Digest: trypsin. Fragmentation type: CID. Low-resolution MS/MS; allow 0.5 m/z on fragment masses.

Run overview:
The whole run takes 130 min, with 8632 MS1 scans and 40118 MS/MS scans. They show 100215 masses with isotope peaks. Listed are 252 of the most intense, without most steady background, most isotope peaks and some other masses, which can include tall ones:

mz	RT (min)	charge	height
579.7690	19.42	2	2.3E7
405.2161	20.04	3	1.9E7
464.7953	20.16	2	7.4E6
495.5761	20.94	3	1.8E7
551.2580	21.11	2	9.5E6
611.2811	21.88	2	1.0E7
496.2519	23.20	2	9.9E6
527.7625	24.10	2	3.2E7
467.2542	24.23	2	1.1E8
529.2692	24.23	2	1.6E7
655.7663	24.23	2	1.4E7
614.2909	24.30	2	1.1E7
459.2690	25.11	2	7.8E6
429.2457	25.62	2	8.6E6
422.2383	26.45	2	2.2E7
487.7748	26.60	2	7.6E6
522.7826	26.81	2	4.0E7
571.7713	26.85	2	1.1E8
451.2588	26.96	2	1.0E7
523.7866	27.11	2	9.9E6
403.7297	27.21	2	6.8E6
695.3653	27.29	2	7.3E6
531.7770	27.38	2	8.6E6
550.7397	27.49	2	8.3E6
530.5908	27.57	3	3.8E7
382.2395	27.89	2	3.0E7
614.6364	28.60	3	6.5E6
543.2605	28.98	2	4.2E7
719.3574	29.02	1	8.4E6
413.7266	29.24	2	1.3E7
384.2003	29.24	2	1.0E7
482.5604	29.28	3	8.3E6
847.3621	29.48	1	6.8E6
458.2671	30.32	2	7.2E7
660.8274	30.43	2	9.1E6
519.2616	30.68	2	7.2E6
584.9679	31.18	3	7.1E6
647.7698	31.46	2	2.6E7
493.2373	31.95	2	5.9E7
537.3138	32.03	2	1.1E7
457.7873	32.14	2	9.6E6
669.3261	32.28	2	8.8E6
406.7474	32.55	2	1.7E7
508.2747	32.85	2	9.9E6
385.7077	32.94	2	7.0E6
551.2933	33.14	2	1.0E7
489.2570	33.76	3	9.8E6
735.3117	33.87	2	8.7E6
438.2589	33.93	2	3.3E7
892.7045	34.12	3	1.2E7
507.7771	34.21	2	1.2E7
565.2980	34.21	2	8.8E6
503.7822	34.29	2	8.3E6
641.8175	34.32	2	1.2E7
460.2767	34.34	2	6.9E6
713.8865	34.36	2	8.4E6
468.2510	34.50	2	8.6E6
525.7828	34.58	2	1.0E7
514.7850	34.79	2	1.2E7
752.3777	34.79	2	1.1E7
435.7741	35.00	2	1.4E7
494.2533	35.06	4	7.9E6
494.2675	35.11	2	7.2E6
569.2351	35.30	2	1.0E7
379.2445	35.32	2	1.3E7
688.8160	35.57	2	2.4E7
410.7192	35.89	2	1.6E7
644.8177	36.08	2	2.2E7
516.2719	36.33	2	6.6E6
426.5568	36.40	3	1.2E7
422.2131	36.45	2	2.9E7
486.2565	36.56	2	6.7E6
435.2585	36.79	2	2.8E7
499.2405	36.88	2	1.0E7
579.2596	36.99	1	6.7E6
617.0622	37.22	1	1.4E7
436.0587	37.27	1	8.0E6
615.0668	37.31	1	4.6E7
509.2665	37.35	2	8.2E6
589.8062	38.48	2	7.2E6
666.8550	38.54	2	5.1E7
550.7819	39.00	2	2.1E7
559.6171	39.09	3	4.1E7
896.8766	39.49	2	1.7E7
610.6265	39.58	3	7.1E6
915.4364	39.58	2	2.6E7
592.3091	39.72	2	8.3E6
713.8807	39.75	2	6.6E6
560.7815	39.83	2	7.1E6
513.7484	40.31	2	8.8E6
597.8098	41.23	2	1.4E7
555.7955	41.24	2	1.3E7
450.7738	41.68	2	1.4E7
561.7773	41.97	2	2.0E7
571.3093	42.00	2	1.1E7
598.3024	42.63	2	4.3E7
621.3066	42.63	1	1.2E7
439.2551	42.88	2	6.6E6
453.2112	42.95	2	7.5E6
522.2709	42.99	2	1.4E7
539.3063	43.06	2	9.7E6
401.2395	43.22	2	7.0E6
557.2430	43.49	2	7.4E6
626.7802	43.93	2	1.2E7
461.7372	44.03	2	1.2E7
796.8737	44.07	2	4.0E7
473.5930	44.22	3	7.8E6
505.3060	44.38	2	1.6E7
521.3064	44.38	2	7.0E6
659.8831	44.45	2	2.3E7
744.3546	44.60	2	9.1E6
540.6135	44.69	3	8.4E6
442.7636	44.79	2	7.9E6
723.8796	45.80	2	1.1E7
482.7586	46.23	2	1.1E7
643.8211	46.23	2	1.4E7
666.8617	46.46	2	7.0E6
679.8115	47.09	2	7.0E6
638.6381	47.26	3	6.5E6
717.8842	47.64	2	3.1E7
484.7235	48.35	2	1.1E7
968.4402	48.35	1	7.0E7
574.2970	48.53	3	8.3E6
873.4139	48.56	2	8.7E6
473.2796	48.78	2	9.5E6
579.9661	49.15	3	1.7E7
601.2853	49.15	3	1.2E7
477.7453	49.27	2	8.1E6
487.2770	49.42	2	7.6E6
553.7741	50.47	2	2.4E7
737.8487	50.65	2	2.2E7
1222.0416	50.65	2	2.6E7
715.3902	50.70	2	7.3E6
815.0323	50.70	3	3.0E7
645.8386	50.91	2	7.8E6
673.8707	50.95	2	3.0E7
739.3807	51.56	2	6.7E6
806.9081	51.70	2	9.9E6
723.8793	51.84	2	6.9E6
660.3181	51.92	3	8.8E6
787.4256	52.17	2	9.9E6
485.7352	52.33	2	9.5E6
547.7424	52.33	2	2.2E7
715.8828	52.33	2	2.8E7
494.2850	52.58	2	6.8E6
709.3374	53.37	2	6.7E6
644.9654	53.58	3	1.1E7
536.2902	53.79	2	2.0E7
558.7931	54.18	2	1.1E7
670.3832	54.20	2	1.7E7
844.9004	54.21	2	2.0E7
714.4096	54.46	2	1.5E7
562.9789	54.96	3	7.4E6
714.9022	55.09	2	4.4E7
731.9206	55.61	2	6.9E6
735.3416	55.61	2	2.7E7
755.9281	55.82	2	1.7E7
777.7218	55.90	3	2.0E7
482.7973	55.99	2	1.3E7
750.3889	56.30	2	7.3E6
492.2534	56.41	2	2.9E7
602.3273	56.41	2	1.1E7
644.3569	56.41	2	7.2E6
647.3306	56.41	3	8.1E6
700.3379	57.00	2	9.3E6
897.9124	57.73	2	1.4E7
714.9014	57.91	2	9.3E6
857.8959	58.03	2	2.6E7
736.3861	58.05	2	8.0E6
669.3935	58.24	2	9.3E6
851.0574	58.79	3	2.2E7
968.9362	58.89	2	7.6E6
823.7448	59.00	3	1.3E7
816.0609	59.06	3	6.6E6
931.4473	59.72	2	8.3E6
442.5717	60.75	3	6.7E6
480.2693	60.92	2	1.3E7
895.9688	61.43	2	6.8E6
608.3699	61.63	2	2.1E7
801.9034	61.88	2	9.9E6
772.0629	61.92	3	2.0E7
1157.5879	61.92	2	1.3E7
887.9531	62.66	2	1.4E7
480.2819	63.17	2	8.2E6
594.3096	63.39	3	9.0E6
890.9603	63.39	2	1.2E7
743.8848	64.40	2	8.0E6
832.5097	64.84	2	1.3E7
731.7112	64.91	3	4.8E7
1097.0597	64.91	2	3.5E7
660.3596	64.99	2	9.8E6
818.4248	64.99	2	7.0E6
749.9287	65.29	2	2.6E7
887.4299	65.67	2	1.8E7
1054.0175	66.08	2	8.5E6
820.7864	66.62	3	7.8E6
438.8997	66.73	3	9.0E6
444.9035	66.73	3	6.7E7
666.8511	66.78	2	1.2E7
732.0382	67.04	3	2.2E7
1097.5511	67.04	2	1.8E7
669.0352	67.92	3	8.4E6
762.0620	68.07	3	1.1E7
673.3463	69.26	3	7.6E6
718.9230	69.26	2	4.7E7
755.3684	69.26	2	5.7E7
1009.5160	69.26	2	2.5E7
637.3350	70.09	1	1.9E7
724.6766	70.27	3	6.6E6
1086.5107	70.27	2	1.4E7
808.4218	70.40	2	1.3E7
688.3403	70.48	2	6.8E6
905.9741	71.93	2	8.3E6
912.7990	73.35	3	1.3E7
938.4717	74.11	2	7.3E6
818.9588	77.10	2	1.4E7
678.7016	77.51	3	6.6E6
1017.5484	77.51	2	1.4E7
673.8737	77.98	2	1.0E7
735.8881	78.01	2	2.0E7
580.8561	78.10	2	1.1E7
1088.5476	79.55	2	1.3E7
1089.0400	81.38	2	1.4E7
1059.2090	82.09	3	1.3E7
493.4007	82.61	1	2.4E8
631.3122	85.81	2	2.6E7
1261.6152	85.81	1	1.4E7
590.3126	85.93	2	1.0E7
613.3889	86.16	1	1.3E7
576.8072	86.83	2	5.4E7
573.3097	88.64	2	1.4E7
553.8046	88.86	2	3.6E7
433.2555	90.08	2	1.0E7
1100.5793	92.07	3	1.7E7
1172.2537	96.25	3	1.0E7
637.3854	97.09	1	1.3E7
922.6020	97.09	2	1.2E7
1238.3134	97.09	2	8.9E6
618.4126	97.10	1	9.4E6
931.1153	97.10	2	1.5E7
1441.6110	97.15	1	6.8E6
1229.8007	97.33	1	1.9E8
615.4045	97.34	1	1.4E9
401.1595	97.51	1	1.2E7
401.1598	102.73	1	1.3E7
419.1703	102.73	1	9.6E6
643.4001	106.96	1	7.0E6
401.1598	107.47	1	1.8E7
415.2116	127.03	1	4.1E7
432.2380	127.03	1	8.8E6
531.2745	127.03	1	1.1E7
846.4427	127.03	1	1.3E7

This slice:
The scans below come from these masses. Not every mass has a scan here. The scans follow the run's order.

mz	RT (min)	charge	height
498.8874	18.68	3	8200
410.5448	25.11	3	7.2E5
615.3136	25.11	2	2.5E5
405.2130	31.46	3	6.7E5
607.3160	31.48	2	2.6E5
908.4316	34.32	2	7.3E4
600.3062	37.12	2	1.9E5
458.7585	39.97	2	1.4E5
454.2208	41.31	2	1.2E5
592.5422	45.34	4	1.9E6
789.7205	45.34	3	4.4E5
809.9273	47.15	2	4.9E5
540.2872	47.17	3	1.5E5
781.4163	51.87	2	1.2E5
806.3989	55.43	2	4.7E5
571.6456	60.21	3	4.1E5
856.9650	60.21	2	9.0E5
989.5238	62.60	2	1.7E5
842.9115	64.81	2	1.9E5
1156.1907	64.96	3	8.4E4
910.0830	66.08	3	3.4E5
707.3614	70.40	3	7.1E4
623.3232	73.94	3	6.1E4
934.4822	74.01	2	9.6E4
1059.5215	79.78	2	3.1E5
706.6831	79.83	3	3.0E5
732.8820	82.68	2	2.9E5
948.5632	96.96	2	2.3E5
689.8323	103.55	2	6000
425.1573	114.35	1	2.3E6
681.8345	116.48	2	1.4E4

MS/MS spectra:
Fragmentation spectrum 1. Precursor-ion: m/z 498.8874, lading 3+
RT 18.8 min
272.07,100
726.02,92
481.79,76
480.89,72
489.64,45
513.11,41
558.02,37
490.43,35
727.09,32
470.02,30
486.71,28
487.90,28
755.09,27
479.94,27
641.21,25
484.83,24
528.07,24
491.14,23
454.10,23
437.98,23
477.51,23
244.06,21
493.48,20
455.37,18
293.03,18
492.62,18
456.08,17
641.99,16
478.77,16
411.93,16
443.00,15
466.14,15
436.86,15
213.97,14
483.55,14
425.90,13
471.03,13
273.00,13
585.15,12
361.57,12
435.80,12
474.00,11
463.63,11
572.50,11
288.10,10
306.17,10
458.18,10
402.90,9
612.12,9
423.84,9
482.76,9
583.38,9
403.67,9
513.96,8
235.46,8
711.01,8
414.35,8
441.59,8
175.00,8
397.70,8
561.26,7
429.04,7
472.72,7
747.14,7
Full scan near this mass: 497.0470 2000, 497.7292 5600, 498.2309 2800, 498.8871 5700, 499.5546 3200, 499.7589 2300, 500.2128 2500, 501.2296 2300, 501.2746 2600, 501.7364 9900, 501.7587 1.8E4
Labelled peaks:
175.00: y_1
272.07: y_2
470.02: y_4
585.15: y_5
641.21: y_11^2+
213.97: b_2
466.14: b_4
513.11: b_9^2+
Likeliest peptide: NVDHEEGEDPTPR - firm

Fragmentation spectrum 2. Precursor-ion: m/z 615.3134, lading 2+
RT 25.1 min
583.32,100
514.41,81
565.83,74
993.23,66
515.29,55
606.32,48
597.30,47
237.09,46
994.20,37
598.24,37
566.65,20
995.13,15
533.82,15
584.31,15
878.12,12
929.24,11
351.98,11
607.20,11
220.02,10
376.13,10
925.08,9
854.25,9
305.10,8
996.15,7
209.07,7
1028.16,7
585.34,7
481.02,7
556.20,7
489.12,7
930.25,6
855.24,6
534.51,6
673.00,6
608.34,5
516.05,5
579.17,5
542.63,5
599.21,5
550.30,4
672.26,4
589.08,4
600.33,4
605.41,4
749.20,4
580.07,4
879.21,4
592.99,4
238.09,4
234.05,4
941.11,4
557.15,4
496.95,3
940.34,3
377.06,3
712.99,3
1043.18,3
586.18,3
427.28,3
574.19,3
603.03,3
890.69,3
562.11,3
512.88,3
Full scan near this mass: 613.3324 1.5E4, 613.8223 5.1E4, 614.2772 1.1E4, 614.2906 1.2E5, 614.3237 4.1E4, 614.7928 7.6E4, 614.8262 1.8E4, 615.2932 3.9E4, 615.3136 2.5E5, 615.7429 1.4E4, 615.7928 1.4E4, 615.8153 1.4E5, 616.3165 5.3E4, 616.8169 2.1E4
Labelled peaks:
234.05: y_2
305.10: y_3
376.13: y_4
489.12: y_5
749.20: y_7
878.12: y_8
993.23: y_9
565.83: y_10^2+
237.09: b_2
351.98: b_3
481.02: b_4
854.25: b_7
925.08: b_8
220.02: b_2-NH3
209.07: a_2
606.32: precursor-H2O^2+
377.06: y_4 M+1
855.24: b_7 M+1
879.21: y_8 M+1
994.20: y_9 M+1
Likeliest peptide: VHDEM[Oxidation]LLAASK - firm

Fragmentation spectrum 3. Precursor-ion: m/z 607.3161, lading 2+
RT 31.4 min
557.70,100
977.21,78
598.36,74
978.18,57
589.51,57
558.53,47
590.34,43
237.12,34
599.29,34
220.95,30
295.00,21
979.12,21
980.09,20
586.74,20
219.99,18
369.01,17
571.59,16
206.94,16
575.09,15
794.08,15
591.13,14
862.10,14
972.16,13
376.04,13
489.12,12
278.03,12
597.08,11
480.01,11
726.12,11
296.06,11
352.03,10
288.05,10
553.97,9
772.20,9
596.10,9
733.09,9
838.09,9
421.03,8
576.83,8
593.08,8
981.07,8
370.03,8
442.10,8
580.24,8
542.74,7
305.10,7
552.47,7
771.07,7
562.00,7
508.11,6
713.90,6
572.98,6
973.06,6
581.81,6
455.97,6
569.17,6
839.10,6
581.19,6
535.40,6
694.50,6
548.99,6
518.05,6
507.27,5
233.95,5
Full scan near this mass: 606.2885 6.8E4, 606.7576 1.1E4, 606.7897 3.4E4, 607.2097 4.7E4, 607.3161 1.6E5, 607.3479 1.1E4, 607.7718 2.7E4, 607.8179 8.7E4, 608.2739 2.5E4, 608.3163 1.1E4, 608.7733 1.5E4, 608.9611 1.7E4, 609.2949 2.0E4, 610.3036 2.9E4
Relative to scan 2, the neutral mass is about 15.99 Da lighter. Recurring here: that scan's b_2, b_3, y_2, y_3, y_4 and y_5. Moved by the same mass, divided by the ion's charge: that scan's b_7 to 838.09, y_7 to 733.09, y_8 to 862.10, y_9 to 977.21, y_10^2+ to 557.70.
Labelled peaks:
233.95: y_2
305.10: y_3
376.04: y_4
489.12: y_5
733.09: y_7
862.10: y_8
977.21: y_9
557.70: y_10^2+
237.12: b_2
352.03: b_3
838.09: b_7
598.36: precursor-H2O^2+
839.10: b_7 M+1
978.18: y_9 M+1
Likeliest peptide: VHDEMLLAASK - firm

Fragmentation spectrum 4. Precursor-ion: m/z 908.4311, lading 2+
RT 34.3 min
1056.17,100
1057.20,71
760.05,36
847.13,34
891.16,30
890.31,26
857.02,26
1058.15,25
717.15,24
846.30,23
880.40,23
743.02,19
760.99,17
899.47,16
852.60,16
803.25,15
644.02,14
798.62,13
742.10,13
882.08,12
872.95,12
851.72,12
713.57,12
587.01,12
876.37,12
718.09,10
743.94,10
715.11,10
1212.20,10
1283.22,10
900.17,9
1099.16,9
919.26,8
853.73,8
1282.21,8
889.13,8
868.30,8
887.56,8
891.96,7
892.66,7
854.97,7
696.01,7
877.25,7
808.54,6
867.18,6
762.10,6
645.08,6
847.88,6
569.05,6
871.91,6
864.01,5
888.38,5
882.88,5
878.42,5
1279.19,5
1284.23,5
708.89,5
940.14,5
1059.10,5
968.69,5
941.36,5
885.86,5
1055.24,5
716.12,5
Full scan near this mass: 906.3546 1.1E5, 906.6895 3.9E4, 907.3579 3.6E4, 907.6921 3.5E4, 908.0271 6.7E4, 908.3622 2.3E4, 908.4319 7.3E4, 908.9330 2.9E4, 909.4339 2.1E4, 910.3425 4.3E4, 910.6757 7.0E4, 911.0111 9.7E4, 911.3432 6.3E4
Labelled peaks:
717.15: y_6
846.30: y_7
1056.17: y_9
1212.20: y_11
1283.22: y_12
760.05: b_8
857.02: b_9
1099.16: b_11
587.01: b_6-NH3
644.02: b_7-NH3
743.02: b_8-NH3
742.10: b_8-H2O or y_14^2+
899.47: precursor-H2O^2+
645.08: b_7-NH3 M+1
718.09: y_6 M+1
743.94: b_8-NH3 M+1
760.99: b_8 M+1
1057.20: y_9 M+1
1284.23: y_12 M+1
Likeliest peptide: QM[Oxidation]GEAAGVPIEPESQTR - good

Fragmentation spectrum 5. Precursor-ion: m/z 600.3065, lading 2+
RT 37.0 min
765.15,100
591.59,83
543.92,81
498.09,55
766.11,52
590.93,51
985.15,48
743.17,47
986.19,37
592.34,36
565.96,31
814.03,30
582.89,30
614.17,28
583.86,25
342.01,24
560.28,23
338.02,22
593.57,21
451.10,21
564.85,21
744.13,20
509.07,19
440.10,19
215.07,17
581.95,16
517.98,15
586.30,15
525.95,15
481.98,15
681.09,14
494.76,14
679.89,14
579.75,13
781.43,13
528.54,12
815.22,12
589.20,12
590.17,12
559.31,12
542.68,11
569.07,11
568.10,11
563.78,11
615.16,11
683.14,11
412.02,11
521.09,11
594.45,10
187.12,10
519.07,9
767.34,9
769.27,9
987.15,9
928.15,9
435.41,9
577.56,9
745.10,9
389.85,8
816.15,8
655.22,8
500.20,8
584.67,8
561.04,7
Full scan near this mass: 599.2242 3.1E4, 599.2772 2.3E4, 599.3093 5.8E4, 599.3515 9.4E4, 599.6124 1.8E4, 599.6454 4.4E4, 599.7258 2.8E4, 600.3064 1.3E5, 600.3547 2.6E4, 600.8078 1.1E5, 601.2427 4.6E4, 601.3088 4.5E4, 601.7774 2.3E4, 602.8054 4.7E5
Labelled peaks:
338.02: y_2
451.10: y_3
614.17: y_4
743.17: y_5
814.03: y_6
928.15: y_7
985.15: y_8
543.92: y_9^2+
215.07: b_2
586.30: b_6
440.10: b_5-NH3
568.10: b_6-H2O
569.07: b_6-NH3
187.12: a_2
591.59: precursor-H2O^2+
615.16: y_4 M+1
744.13: y_5 M+1
815.22: y_6 M+1
986.19: y_8 M+1
Likeliest peptide: LTGNAEYLYR - firm

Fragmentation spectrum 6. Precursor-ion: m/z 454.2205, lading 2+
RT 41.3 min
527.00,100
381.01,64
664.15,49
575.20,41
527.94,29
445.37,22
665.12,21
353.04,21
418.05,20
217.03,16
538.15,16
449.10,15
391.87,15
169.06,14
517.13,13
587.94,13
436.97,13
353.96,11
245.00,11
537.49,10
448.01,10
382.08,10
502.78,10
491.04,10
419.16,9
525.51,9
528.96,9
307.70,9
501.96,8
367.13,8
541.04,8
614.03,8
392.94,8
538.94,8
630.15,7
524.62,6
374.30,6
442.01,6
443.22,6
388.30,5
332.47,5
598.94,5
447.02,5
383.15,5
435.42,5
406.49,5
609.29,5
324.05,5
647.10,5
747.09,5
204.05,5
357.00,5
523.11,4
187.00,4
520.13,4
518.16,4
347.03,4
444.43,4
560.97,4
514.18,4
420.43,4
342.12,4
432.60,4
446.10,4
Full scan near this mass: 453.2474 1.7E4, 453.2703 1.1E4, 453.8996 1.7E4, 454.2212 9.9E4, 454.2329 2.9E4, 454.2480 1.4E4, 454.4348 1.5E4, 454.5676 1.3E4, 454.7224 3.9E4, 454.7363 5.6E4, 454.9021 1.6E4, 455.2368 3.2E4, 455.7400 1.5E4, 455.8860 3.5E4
Labelled peaks: no assignments
Likeliest peptide: unknown

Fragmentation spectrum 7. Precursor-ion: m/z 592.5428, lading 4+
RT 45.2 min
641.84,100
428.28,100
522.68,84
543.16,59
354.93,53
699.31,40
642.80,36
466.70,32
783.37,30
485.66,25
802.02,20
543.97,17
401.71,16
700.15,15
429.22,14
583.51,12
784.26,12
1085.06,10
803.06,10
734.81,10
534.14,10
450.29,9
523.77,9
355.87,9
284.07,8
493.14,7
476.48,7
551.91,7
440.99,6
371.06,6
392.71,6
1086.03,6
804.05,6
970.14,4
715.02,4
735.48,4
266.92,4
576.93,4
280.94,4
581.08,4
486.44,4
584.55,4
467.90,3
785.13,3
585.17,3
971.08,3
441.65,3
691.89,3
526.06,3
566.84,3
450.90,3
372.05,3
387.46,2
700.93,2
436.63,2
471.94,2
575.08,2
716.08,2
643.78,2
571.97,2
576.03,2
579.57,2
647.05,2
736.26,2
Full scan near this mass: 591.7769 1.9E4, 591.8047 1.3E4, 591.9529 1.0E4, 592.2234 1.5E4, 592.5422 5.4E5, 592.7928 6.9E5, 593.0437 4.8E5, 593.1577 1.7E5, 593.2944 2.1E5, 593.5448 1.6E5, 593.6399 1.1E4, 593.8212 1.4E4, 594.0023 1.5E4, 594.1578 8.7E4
Labelled peaks:
428.28: y_12^3+
699.31: y_13^2+
466.70: y_13^3+
734.81: y_14^2+
783.37: y_15^2+
522.68: y_15^3+
401.71: b_7^2+
450.29: b_8^2+
485.66: b_9^2+
543.16: b_10^2+
691.89: b_13^2+
284.07: b_3-H2O
Likeliest peptide: DGEHEFSPADPVTEVNIKPGTK - good

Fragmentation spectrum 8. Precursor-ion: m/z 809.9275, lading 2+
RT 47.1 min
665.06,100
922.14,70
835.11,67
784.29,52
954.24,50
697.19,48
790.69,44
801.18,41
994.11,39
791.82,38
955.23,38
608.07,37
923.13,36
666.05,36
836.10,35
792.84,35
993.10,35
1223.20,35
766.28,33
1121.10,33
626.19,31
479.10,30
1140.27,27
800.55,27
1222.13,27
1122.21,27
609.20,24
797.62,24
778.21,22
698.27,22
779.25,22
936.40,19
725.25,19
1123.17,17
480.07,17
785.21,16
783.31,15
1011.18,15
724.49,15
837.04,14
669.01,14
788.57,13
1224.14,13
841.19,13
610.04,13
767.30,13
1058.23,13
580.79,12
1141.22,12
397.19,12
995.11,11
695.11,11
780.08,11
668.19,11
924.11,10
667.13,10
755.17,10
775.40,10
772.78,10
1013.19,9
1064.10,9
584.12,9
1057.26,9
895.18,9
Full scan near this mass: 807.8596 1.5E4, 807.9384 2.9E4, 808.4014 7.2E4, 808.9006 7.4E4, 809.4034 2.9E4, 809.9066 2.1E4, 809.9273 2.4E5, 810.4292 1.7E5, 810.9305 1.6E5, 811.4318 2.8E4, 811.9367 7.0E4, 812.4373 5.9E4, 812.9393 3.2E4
Labelled peaks:
479.10: y_4
608.07: y_5
665.06: y_6
778.21: y_7
835.11: y_8
922.14: y_9
993.10: y_10
1064.10: y_11
1121.10: y_12
1222.13: y_13
668.19: y_14^2+
397.19: b_4
626.19: b_7
697.19: b_8
784.29: b_9
841.19: b_10
954.24: b_11
1011.18: b_12
1140.27: b_13
936.40: b_11-H2O
800.55: precursor-H2O^2+
666.05: y_6 M+1
698.27: b_8 M+1
785.21: b_9 M+1
836.10: y_8 M+1
923.13: y_9 M+1
955.23: b_11 M+1
1122.21: y_12 M+1
1141.22: b_13 M+1
Likeliest peptide: VALITGAASGIGEC[Carbamidomethyl]TAK - firm

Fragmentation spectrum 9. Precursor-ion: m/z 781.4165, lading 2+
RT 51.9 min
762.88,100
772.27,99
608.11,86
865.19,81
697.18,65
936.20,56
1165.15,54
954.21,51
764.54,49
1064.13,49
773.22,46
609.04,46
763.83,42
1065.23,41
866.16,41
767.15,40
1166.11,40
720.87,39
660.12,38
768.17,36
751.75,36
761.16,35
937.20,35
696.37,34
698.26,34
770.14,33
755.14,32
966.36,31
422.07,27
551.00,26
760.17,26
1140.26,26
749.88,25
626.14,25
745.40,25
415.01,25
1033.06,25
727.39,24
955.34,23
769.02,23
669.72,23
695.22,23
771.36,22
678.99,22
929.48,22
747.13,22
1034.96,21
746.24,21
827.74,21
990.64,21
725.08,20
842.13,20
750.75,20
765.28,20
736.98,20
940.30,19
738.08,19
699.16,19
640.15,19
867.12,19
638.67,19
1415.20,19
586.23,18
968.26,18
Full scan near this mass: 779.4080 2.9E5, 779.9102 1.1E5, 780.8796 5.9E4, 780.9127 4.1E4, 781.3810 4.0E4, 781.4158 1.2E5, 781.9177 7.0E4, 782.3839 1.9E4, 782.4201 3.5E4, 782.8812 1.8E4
Against scan 8, the neutral mass is about 57.02 Da lighter. Recurring here: that scan's b_7, b_8, b_11 and b_13. Moved by the same mass: scan 8's y_4 to 422.07, y_5 to 551.00, y_7 to 720.87, y_9 to 865.19, y_10 to 936.20.
Labelled peaks:
422.07: y_4
551.00: y_5
720.87: y_7
865.19: y_9
936.20: y_10
1064.13: y_12
1165.15: y_13
696.37: y_15^2+
626.14: b_7
697.18: b_8
954.21: b_11
1140.26: b_13
760.17: y_8-H2O
608.11: y_6 or b_7-H2O
772.27: precursor-H2O^2+
698.26: b_8 M+1
866.16: y_9 M+1
937.20: y_10 M+1
955.34: b_11 M+1
1065.23: y_12 M+1
1166.11: y_13 M+1
Likeliest peptide: VALITGAASGIGECTAK - firm

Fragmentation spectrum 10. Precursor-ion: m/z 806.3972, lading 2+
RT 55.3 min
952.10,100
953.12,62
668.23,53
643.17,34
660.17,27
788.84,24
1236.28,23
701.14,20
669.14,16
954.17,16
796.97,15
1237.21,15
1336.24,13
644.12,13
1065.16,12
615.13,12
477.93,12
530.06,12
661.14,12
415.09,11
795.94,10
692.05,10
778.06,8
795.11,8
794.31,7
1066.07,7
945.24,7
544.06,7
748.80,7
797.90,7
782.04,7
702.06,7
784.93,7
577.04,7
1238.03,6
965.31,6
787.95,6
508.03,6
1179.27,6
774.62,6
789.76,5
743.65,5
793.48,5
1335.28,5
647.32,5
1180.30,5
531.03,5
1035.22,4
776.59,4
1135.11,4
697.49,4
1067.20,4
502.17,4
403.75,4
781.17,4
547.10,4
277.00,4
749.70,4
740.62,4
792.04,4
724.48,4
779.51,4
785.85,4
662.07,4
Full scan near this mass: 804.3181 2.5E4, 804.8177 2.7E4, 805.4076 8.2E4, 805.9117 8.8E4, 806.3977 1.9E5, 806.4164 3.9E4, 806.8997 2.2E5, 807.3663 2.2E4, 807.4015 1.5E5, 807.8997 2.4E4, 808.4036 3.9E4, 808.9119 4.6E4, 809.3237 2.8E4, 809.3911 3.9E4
Labelled peaks:
477.93: y_4
577.04: y_5
692.05: y_6
952.10: y_8
1065.16: y_9
1179.27: y_10
1236.28: y_11
1335.28: y_12
668.23: y_12^2+
277.00: b_2
547.10: b_5
660.17: b_6
1035.22: b_9
1336.24: b_12
415.09: b_4-H2O
530.06: b_5-NH3
643.17: b_6-NH3
796.97: precursor-H2O^2+
531.03: b_5-NH3 M+1
644.12: b_6-NH3 M+1
661.14: b_6 M+1
953.12: y_8 M+1
1066.07: y_9 M+1
1180.30: y_10 M+1
1237.21: y_11 M+1
Likeliest peptide: LYVGNLPYDVDSEK - firm

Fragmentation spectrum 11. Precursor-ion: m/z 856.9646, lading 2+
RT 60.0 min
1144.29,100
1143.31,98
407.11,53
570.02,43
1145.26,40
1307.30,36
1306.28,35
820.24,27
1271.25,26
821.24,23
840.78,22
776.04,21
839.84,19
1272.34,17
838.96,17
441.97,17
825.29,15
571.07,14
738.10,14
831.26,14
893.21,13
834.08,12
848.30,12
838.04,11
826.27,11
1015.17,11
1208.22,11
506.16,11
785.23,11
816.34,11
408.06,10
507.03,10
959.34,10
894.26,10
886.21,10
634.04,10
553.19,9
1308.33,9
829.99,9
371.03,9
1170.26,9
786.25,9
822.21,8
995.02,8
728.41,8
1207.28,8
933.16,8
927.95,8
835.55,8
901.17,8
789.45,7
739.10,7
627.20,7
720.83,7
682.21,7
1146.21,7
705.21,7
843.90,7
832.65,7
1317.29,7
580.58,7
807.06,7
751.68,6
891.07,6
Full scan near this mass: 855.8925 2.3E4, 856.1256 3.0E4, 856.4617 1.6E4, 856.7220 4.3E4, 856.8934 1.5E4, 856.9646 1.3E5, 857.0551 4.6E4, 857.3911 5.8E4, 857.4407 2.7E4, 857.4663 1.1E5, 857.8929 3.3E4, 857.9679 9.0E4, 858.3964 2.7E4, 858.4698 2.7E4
Labelled peaks:
407.11: y_3
506.16: y_4
634.04: y_5
705.21: y_6
820.24: y_7
933.16: y_8
1143.31: y_10
1271.25: y_11
728.41: y_13^2+
371.03: b_4
441.97: b_5
570.02: b_6
893.21: b_9
1207.28: b_12
1306.28: b_13
627.20: y_11-H2O^2+
553.19: b_6-NH3
408.06: y_3 M+1
571.07: b_6 M+1
1272.34: y_11 M+1
Likeliest peptide: AADLAQPLIDAQVPYK - firm

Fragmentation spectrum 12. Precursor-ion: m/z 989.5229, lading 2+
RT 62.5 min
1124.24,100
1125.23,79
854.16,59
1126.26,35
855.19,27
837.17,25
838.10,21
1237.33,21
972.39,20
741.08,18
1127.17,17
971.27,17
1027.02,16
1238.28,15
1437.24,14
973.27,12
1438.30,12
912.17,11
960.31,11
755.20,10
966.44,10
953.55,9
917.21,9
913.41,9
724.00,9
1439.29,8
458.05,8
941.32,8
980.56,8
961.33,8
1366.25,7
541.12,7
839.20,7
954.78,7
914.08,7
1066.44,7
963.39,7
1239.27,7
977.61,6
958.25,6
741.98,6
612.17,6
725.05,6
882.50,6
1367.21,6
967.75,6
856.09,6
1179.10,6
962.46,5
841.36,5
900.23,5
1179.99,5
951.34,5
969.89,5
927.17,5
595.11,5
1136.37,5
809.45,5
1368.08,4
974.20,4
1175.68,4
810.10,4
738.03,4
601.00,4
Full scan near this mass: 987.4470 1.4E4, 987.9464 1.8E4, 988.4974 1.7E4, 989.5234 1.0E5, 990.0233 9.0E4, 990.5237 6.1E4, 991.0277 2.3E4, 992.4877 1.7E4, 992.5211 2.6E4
Labelled peaks:
458.05: y_4
912.17: y_8
1124.24: y_10
1237.33: y_11
541.12: b_5
612.17: b_6
741.08: b_7
854.16: b_8
951.34: b_9
1066.44: b_10
595.11: b_6-NH3
724.00: b_7-NH3
837.17: b_8-NH3
741.98: b_7 M+1
855.19: b_8 M+1
1125.23: y_10 M+1
1238.28: y_11 M+1
Likeliest peptide: VVENVAELPDPELDPTIK - good

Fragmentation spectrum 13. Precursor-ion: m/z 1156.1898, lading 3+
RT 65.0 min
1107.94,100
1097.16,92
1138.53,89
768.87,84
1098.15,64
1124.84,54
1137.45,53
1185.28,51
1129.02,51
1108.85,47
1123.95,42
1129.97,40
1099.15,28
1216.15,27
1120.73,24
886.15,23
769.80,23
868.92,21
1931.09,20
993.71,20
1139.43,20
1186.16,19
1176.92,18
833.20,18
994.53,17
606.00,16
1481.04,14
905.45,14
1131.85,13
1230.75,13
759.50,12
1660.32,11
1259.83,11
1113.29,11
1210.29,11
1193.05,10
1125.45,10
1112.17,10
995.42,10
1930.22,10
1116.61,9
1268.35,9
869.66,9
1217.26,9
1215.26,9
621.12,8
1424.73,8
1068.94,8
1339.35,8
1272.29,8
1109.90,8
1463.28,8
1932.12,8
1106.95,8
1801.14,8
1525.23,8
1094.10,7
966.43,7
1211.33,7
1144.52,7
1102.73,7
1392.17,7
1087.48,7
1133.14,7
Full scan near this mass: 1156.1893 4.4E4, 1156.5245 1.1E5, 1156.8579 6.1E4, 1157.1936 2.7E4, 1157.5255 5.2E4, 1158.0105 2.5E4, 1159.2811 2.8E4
Labelled peaks:
886.15: y_9
1097.16: y_11
1210.29: y_12
768.87: y_15^2+
833.20: y_16^2+
868.92: y_17^2+
993.71: y_19^2+
1087.48: y_20^2+
1137.45: y_21^2+
621.12: b_5
1129.02: b_20^2+
1185.28: b_21^2+
1339.35: b_24^2+
1525.23: b_28^2+
1660.32: b_31^2+
1463.28: b_13-NH3
1193.05: b_11 or y_22-NH3^2+
1098.15: y_11 M+1
1211.33: y_12 M+1
Likeliest peptide: IC[Carbamidomethyl]MSESQDGGQTWSYAEPTQLPNPNSGIDGVK - good

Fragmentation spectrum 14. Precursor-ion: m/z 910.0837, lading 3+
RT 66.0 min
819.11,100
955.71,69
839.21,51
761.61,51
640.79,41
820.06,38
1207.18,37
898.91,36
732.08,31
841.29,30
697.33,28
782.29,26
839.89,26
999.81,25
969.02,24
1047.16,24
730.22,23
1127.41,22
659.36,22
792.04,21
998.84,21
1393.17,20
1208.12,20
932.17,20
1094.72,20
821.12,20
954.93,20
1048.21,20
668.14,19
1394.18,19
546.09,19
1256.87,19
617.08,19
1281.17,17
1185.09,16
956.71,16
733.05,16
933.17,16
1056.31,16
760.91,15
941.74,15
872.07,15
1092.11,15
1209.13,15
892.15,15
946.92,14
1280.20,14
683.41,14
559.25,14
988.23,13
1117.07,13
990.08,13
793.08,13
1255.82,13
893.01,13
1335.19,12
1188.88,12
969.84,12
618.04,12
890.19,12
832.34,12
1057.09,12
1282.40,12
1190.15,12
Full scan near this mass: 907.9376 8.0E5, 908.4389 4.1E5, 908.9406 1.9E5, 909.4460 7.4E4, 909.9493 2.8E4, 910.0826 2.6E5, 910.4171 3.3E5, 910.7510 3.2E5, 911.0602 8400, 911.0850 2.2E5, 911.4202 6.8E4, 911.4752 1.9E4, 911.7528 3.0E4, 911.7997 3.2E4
Labelled peaks:
546.09: y_6
617.08: y_7
732.08: y_8
819.11: y_9
932.17: y_10
1207.18: y_12
668.14: y_13^2+
969.02: y_18^2+
1094.72: y_20^2+
792.04: b_7
988.23: b_9
640.79: b_11^2+
697.33: b_12^2+
761.61: b_13^2+
841.29: b_14^2+
898.91: b_15^2+
955.71: b_16^2+
998.84: b_17^2+
1056.31: b_18^2+
1127.41: b_20^2+
1185.09: b_21^2+
1255.82: b_23^2+
872.07: b_8-NH3
1047.16: y_11 or b_18-H2O^2+
1280.20: y_23^2+ or b_11
733.05: y_8 M+1
793.08: b_7 M+1
820.06: y_9 M+1
1208.12: y_12 M+1
Likeliest peptide: PAWNADHPVEYIQC[Carbamidomethyl]DISDAADAAAK - firm

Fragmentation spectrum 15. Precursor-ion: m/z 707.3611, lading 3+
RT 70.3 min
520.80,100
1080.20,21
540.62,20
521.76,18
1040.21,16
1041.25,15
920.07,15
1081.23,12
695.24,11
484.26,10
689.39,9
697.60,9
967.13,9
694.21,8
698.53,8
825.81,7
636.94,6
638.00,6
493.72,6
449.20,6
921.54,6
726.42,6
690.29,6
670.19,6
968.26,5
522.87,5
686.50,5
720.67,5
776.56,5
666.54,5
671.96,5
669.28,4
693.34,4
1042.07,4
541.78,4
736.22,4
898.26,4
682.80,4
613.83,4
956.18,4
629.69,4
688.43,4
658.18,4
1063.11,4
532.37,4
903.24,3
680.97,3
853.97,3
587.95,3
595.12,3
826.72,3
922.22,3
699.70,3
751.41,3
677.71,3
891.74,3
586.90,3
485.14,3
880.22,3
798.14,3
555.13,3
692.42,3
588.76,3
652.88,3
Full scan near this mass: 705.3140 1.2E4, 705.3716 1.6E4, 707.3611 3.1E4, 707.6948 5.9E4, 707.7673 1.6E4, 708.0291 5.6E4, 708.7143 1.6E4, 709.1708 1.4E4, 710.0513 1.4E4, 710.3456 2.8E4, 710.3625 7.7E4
Labelled peaks: no assignments
Likeliest peptide: no confident match

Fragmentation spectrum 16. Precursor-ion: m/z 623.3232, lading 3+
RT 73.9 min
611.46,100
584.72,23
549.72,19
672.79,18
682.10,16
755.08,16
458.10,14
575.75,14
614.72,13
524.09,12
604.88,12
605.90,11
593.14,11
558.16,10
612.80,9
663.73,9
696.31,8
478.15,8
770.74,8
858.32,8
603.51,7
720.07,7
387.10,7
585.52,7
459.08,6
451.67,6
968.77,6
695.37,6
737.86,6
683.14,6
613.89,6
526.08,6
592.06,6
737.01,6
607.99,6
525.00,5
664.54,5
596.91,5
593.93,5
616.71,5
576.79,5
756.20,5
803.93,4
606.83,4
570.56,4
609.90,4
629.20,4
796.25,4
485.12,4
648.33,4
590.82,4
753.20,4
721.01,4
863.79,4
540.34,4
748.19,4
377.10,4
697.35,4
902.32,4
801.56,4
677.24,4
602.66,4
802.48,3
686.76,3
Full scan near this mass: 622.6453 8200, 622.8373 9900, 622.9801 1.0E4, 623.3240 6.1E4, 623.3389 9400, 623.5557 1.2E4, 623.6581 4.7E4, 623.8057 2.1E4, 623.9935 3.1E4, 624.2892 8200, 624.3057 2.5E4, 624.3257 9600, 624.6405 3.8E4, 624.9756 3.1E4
Labelled peaks:
524.09: y_4
611.46: y_5
682.10: y_6
753.20: y_7
696.31: y_13^2+
478.15: b_5
672.79: b_14^2+
593.14: y_5-H2O
584.72: b_12-H2O^2+
663.73: b_14-H2O^2+
525.00: y_4 M+1
683.14: y_6 M+1
Likeliest peptide: AATSFPQVVLTAASFDSR - firm

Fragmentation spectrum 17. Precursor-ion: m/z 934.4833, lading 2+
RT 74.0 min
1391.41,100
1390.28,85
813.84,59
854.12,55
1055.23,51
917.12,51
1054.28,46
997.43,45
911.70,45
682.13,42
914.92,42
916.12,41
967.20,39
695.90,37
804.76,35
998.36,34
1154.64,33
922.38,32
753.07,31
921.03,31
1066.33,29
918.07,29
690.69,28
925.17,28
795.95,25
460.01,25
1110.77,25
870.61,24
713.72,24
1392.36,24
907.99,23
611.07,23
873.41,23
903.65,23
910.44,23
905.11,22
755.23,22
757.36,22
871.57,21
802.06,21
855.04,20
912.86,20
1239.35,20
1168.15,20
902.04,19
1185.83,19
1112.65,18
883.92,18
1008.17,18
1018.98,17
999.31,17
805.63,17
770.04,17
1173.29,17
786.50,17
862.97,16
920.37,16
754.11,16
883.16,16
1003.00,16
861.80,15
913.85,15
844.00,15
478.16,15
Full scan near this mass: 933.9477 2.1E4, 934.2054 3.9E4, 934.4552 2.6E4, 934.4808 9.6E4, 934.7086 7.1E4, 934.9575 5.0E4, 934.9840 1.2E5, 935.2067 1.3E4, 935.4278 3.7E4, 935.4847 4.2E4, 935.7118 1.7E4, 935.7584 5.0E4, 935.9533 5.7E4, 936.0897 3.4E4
The same neutral mass as scan 16, at another charge and at about the same time. The peaks in common include that scan's y_5, y_6, y_7 and y_13^2+.
Labelled peaks:
611.07: y_5
682.13: y_6
753.07: y_7
854.12: y_8
967.20: y_9
1066.33: y_10
695.90: y_13^2+
802.06: b_8
460.01: b_5-H2O
883.16: b_9-H2O
1239.35: b_13-H2O
925.17: precursor-H2O^2+
754.11: y_7 M+1
855.04: y_8 M+1
Likeliest peptide: AATSFPQVVLTAASFDSR - good

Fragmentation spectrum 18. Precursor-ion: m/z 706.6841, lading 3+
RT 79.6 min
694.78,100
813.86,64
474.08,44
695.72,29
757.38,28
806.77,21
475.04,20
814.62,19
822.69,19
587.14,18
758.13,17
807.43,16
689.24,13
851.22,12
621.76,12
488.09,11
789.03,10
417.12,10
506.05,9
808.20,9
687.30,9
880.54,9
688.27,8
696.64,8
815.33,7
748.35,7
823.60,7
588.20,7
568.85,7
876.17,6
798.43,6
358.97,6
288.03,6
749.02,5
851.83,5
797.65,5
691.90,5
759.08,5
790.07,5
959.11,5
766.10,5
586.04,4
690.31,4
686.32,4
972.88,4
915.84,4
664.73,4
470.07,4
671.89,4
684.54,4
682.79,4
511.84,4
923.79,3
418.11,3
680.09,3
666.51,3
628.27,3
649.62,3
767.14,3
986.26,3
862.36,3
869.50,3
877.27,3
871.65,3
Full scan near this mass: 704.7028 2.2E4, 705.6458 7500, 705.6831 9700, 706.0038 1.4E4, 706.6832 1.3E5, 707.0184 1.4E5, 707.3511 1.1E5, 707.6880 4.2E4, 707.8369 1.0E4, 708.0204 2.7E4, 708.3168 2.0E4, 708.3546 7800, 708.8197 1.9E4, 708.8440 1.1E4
Labelled peaks:
288.03: y_2
417.12: y_3
474.08: y_4
587.14: y_5
688.27: y_6
694.78: y_12^2+
758.13: y_13^2+
806.77: y_14^2+
880.54: y_15^2+
923.79: y_16^2+
358.97: b_4
506.05: b_5
621.76: b_11^2+
822.69: b_15^2+
851.22: b_16^2+
488.09: b_5-H2O
757.38: b_14-H2O^2+
813.86: b_15-H2O^2+
418.11: y_3 M+1
588.20: y_5 M+1
Likeliest peptide: SLASFPQGC[Carbamidomethyl]FFSTTIGELR - firm

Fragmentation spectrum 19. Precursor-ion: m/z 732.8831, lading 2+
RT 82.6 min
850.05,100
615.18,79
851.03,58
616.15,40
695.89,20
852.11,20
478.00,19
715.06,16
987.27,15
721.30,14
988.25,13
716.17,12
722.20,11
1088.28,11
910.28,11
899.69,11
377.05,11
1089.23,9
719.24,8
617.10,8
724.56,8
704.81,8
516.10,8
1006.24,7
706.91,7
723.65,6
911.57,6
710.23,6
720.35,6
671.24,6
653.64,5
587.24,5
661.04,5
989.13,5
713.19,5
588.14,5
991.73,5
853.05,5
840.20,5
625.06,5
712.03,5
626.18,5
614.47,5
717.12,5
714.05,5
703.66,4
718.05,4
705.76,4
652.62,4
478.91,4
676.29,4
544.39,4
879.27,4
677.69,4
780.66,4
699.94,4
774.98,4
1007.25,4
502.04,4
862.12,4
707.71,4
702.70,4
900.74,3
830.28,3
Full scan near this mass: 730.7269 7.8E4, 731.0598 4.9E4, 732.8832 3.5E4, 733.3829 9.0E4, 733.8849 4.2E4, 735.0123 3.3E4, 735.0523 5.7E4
Labelled peaks:
377.05: y_3
478.00: y_4
625.06: y_5
695.89: y_6
850.05: y_8
1006.24: y_10
516.10: b_5
615.18: b_6
840.20: b_9
987.27: b_10
1088.28: b_11
587.24: a_6
478.91: y_4 M+1
616.15: b_6 M+1
851.03: y_8 M+1
1007.25: y_10 M+1
1089.23: b_11 M+1
Likeliest peptide: VVIFGVPGAFTPTC[Carbamidomethyl] - firm

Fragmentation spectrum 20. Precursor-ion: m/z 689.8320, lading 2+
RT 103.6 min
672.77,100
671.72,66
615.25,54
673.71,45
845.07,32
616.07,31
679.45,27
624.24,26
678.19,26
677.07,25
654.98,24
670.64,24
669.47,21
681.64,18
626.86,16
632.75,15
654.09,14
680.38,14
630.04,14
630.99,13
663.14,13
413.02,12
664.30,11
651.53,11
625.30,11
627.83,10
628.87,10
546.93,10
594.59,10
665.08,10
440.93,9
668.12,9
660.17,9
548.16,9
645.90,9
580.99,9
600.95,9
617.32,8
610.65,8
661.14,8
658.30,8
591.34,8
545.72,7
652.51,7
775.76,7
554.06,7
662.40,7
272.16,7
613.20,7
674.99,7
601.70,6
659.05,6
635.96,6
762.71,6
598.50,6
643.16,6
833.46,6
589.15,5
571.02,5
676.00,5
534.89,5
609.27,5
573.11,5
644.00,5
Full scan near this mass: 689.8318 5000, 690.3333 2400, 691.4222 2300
Labelled peaks:
678.19: y_6
554.06: b_5
272.16: y_3-H2O
Likeliest peptide: [Gln->pyro-Glu]-QELAEM[Oxidation]IFQSAL - tentative

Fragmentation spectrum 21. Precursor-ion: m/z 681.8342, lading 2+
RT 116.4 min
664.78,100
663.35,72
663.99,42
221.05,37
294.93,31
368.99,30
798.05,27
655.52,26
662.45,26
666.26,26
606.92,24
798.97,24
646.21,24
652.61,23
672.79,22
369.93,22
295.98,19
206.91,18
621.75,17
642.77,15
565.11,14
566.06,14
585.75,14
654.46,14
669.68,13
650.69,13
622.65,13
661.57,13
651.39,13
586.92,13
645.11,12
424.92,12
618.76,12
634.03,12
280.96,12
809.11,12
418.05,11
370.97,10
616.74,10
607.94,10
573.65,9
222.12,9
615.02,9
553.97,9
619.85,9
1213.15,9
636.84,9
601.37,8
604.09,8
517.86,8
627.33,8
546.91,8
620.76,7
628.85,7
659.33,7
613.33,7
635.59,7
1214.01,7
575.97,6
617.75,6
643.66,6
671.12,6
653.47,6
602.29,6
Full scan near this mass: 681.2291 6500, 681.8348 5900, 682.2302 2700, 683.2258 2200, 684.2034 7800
Labelled peaks:
418.05: y_4
565.11: y_5
672.79: precursor-H2O^2+
Likeliest peptide: [Gln->pyro-Glu]-QELAEMIFQSAL - good

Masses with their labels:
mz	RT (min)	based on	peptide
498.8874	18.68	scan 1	NVDHEEGEDPTPR
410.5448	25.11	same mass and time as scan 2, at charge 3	VHDEM[Oxidation]LLAASK
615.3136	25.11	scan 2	VHDEM[Oxidation]LLAASK
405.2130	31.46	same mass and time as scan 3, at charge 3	VHDEMLLAASK
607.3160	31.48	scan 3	VHDEMLLAASK
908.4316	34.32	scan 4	QM[Oxidation]GEAAGVPIEPESQTR
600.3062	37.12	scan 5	LTGNAEYLYR
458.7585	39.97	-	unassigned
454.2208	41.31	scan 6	unassigned
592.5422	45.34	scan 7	DGEHEFSPADPVTEVNIKPGTK
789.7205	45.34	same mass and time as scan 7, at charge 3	DGEHEFSPADPVTEVNIKPGTK
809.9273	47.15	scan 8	VALITGAASGIGEC[Carbamidomethyl]TAK
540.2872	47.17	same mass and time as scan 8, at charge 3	VALITGAASGIGEC[Carbamidomethyl]TAK
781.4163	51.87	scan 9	VALITGAASGIGECTAK
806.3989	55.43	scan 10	LYVGNLPYDVDSEK
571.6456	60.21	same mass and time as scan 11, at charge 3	AADLAQPLIDAQVPYK
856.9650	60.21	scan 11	AADLAQPLIDAQVPYK
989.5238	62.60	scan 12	VVENVAELPDPELDPTIK
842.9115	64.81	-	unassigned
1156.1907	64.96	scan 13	IC[Carbamidomethyl]MSESQDGGQTWSYAEPTQLPNPNSGIDGVK
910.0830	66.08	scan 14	PAWNADHPVEYIQC[Carbamidomethyl]DISDAADAAAK
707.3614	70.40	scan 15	unassigned
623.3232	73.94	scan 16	AATSFPQVVLTAASFDSR
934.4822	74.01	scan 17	AATSFPQVVLTAASFDSR
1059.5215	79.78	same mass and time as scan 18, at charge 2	SLASFPQGC[Carbamidomethyl]FFSTTIGELR
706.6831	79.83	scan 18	SLASFPQGC[Carbamidomethyl]FFSTTIGELR
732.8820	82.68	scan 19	VVIFGVPGAFTPTC[Carbamidomethyl]
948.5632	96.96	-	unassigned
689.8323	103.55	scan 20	[Gln->pyro-Glu]-QELAEM[Oxidation]IFQSAL (uncertain)
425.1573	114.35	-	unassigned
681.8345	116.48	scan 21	[Gln->pyro-Glu]-QELAEMIFQSAL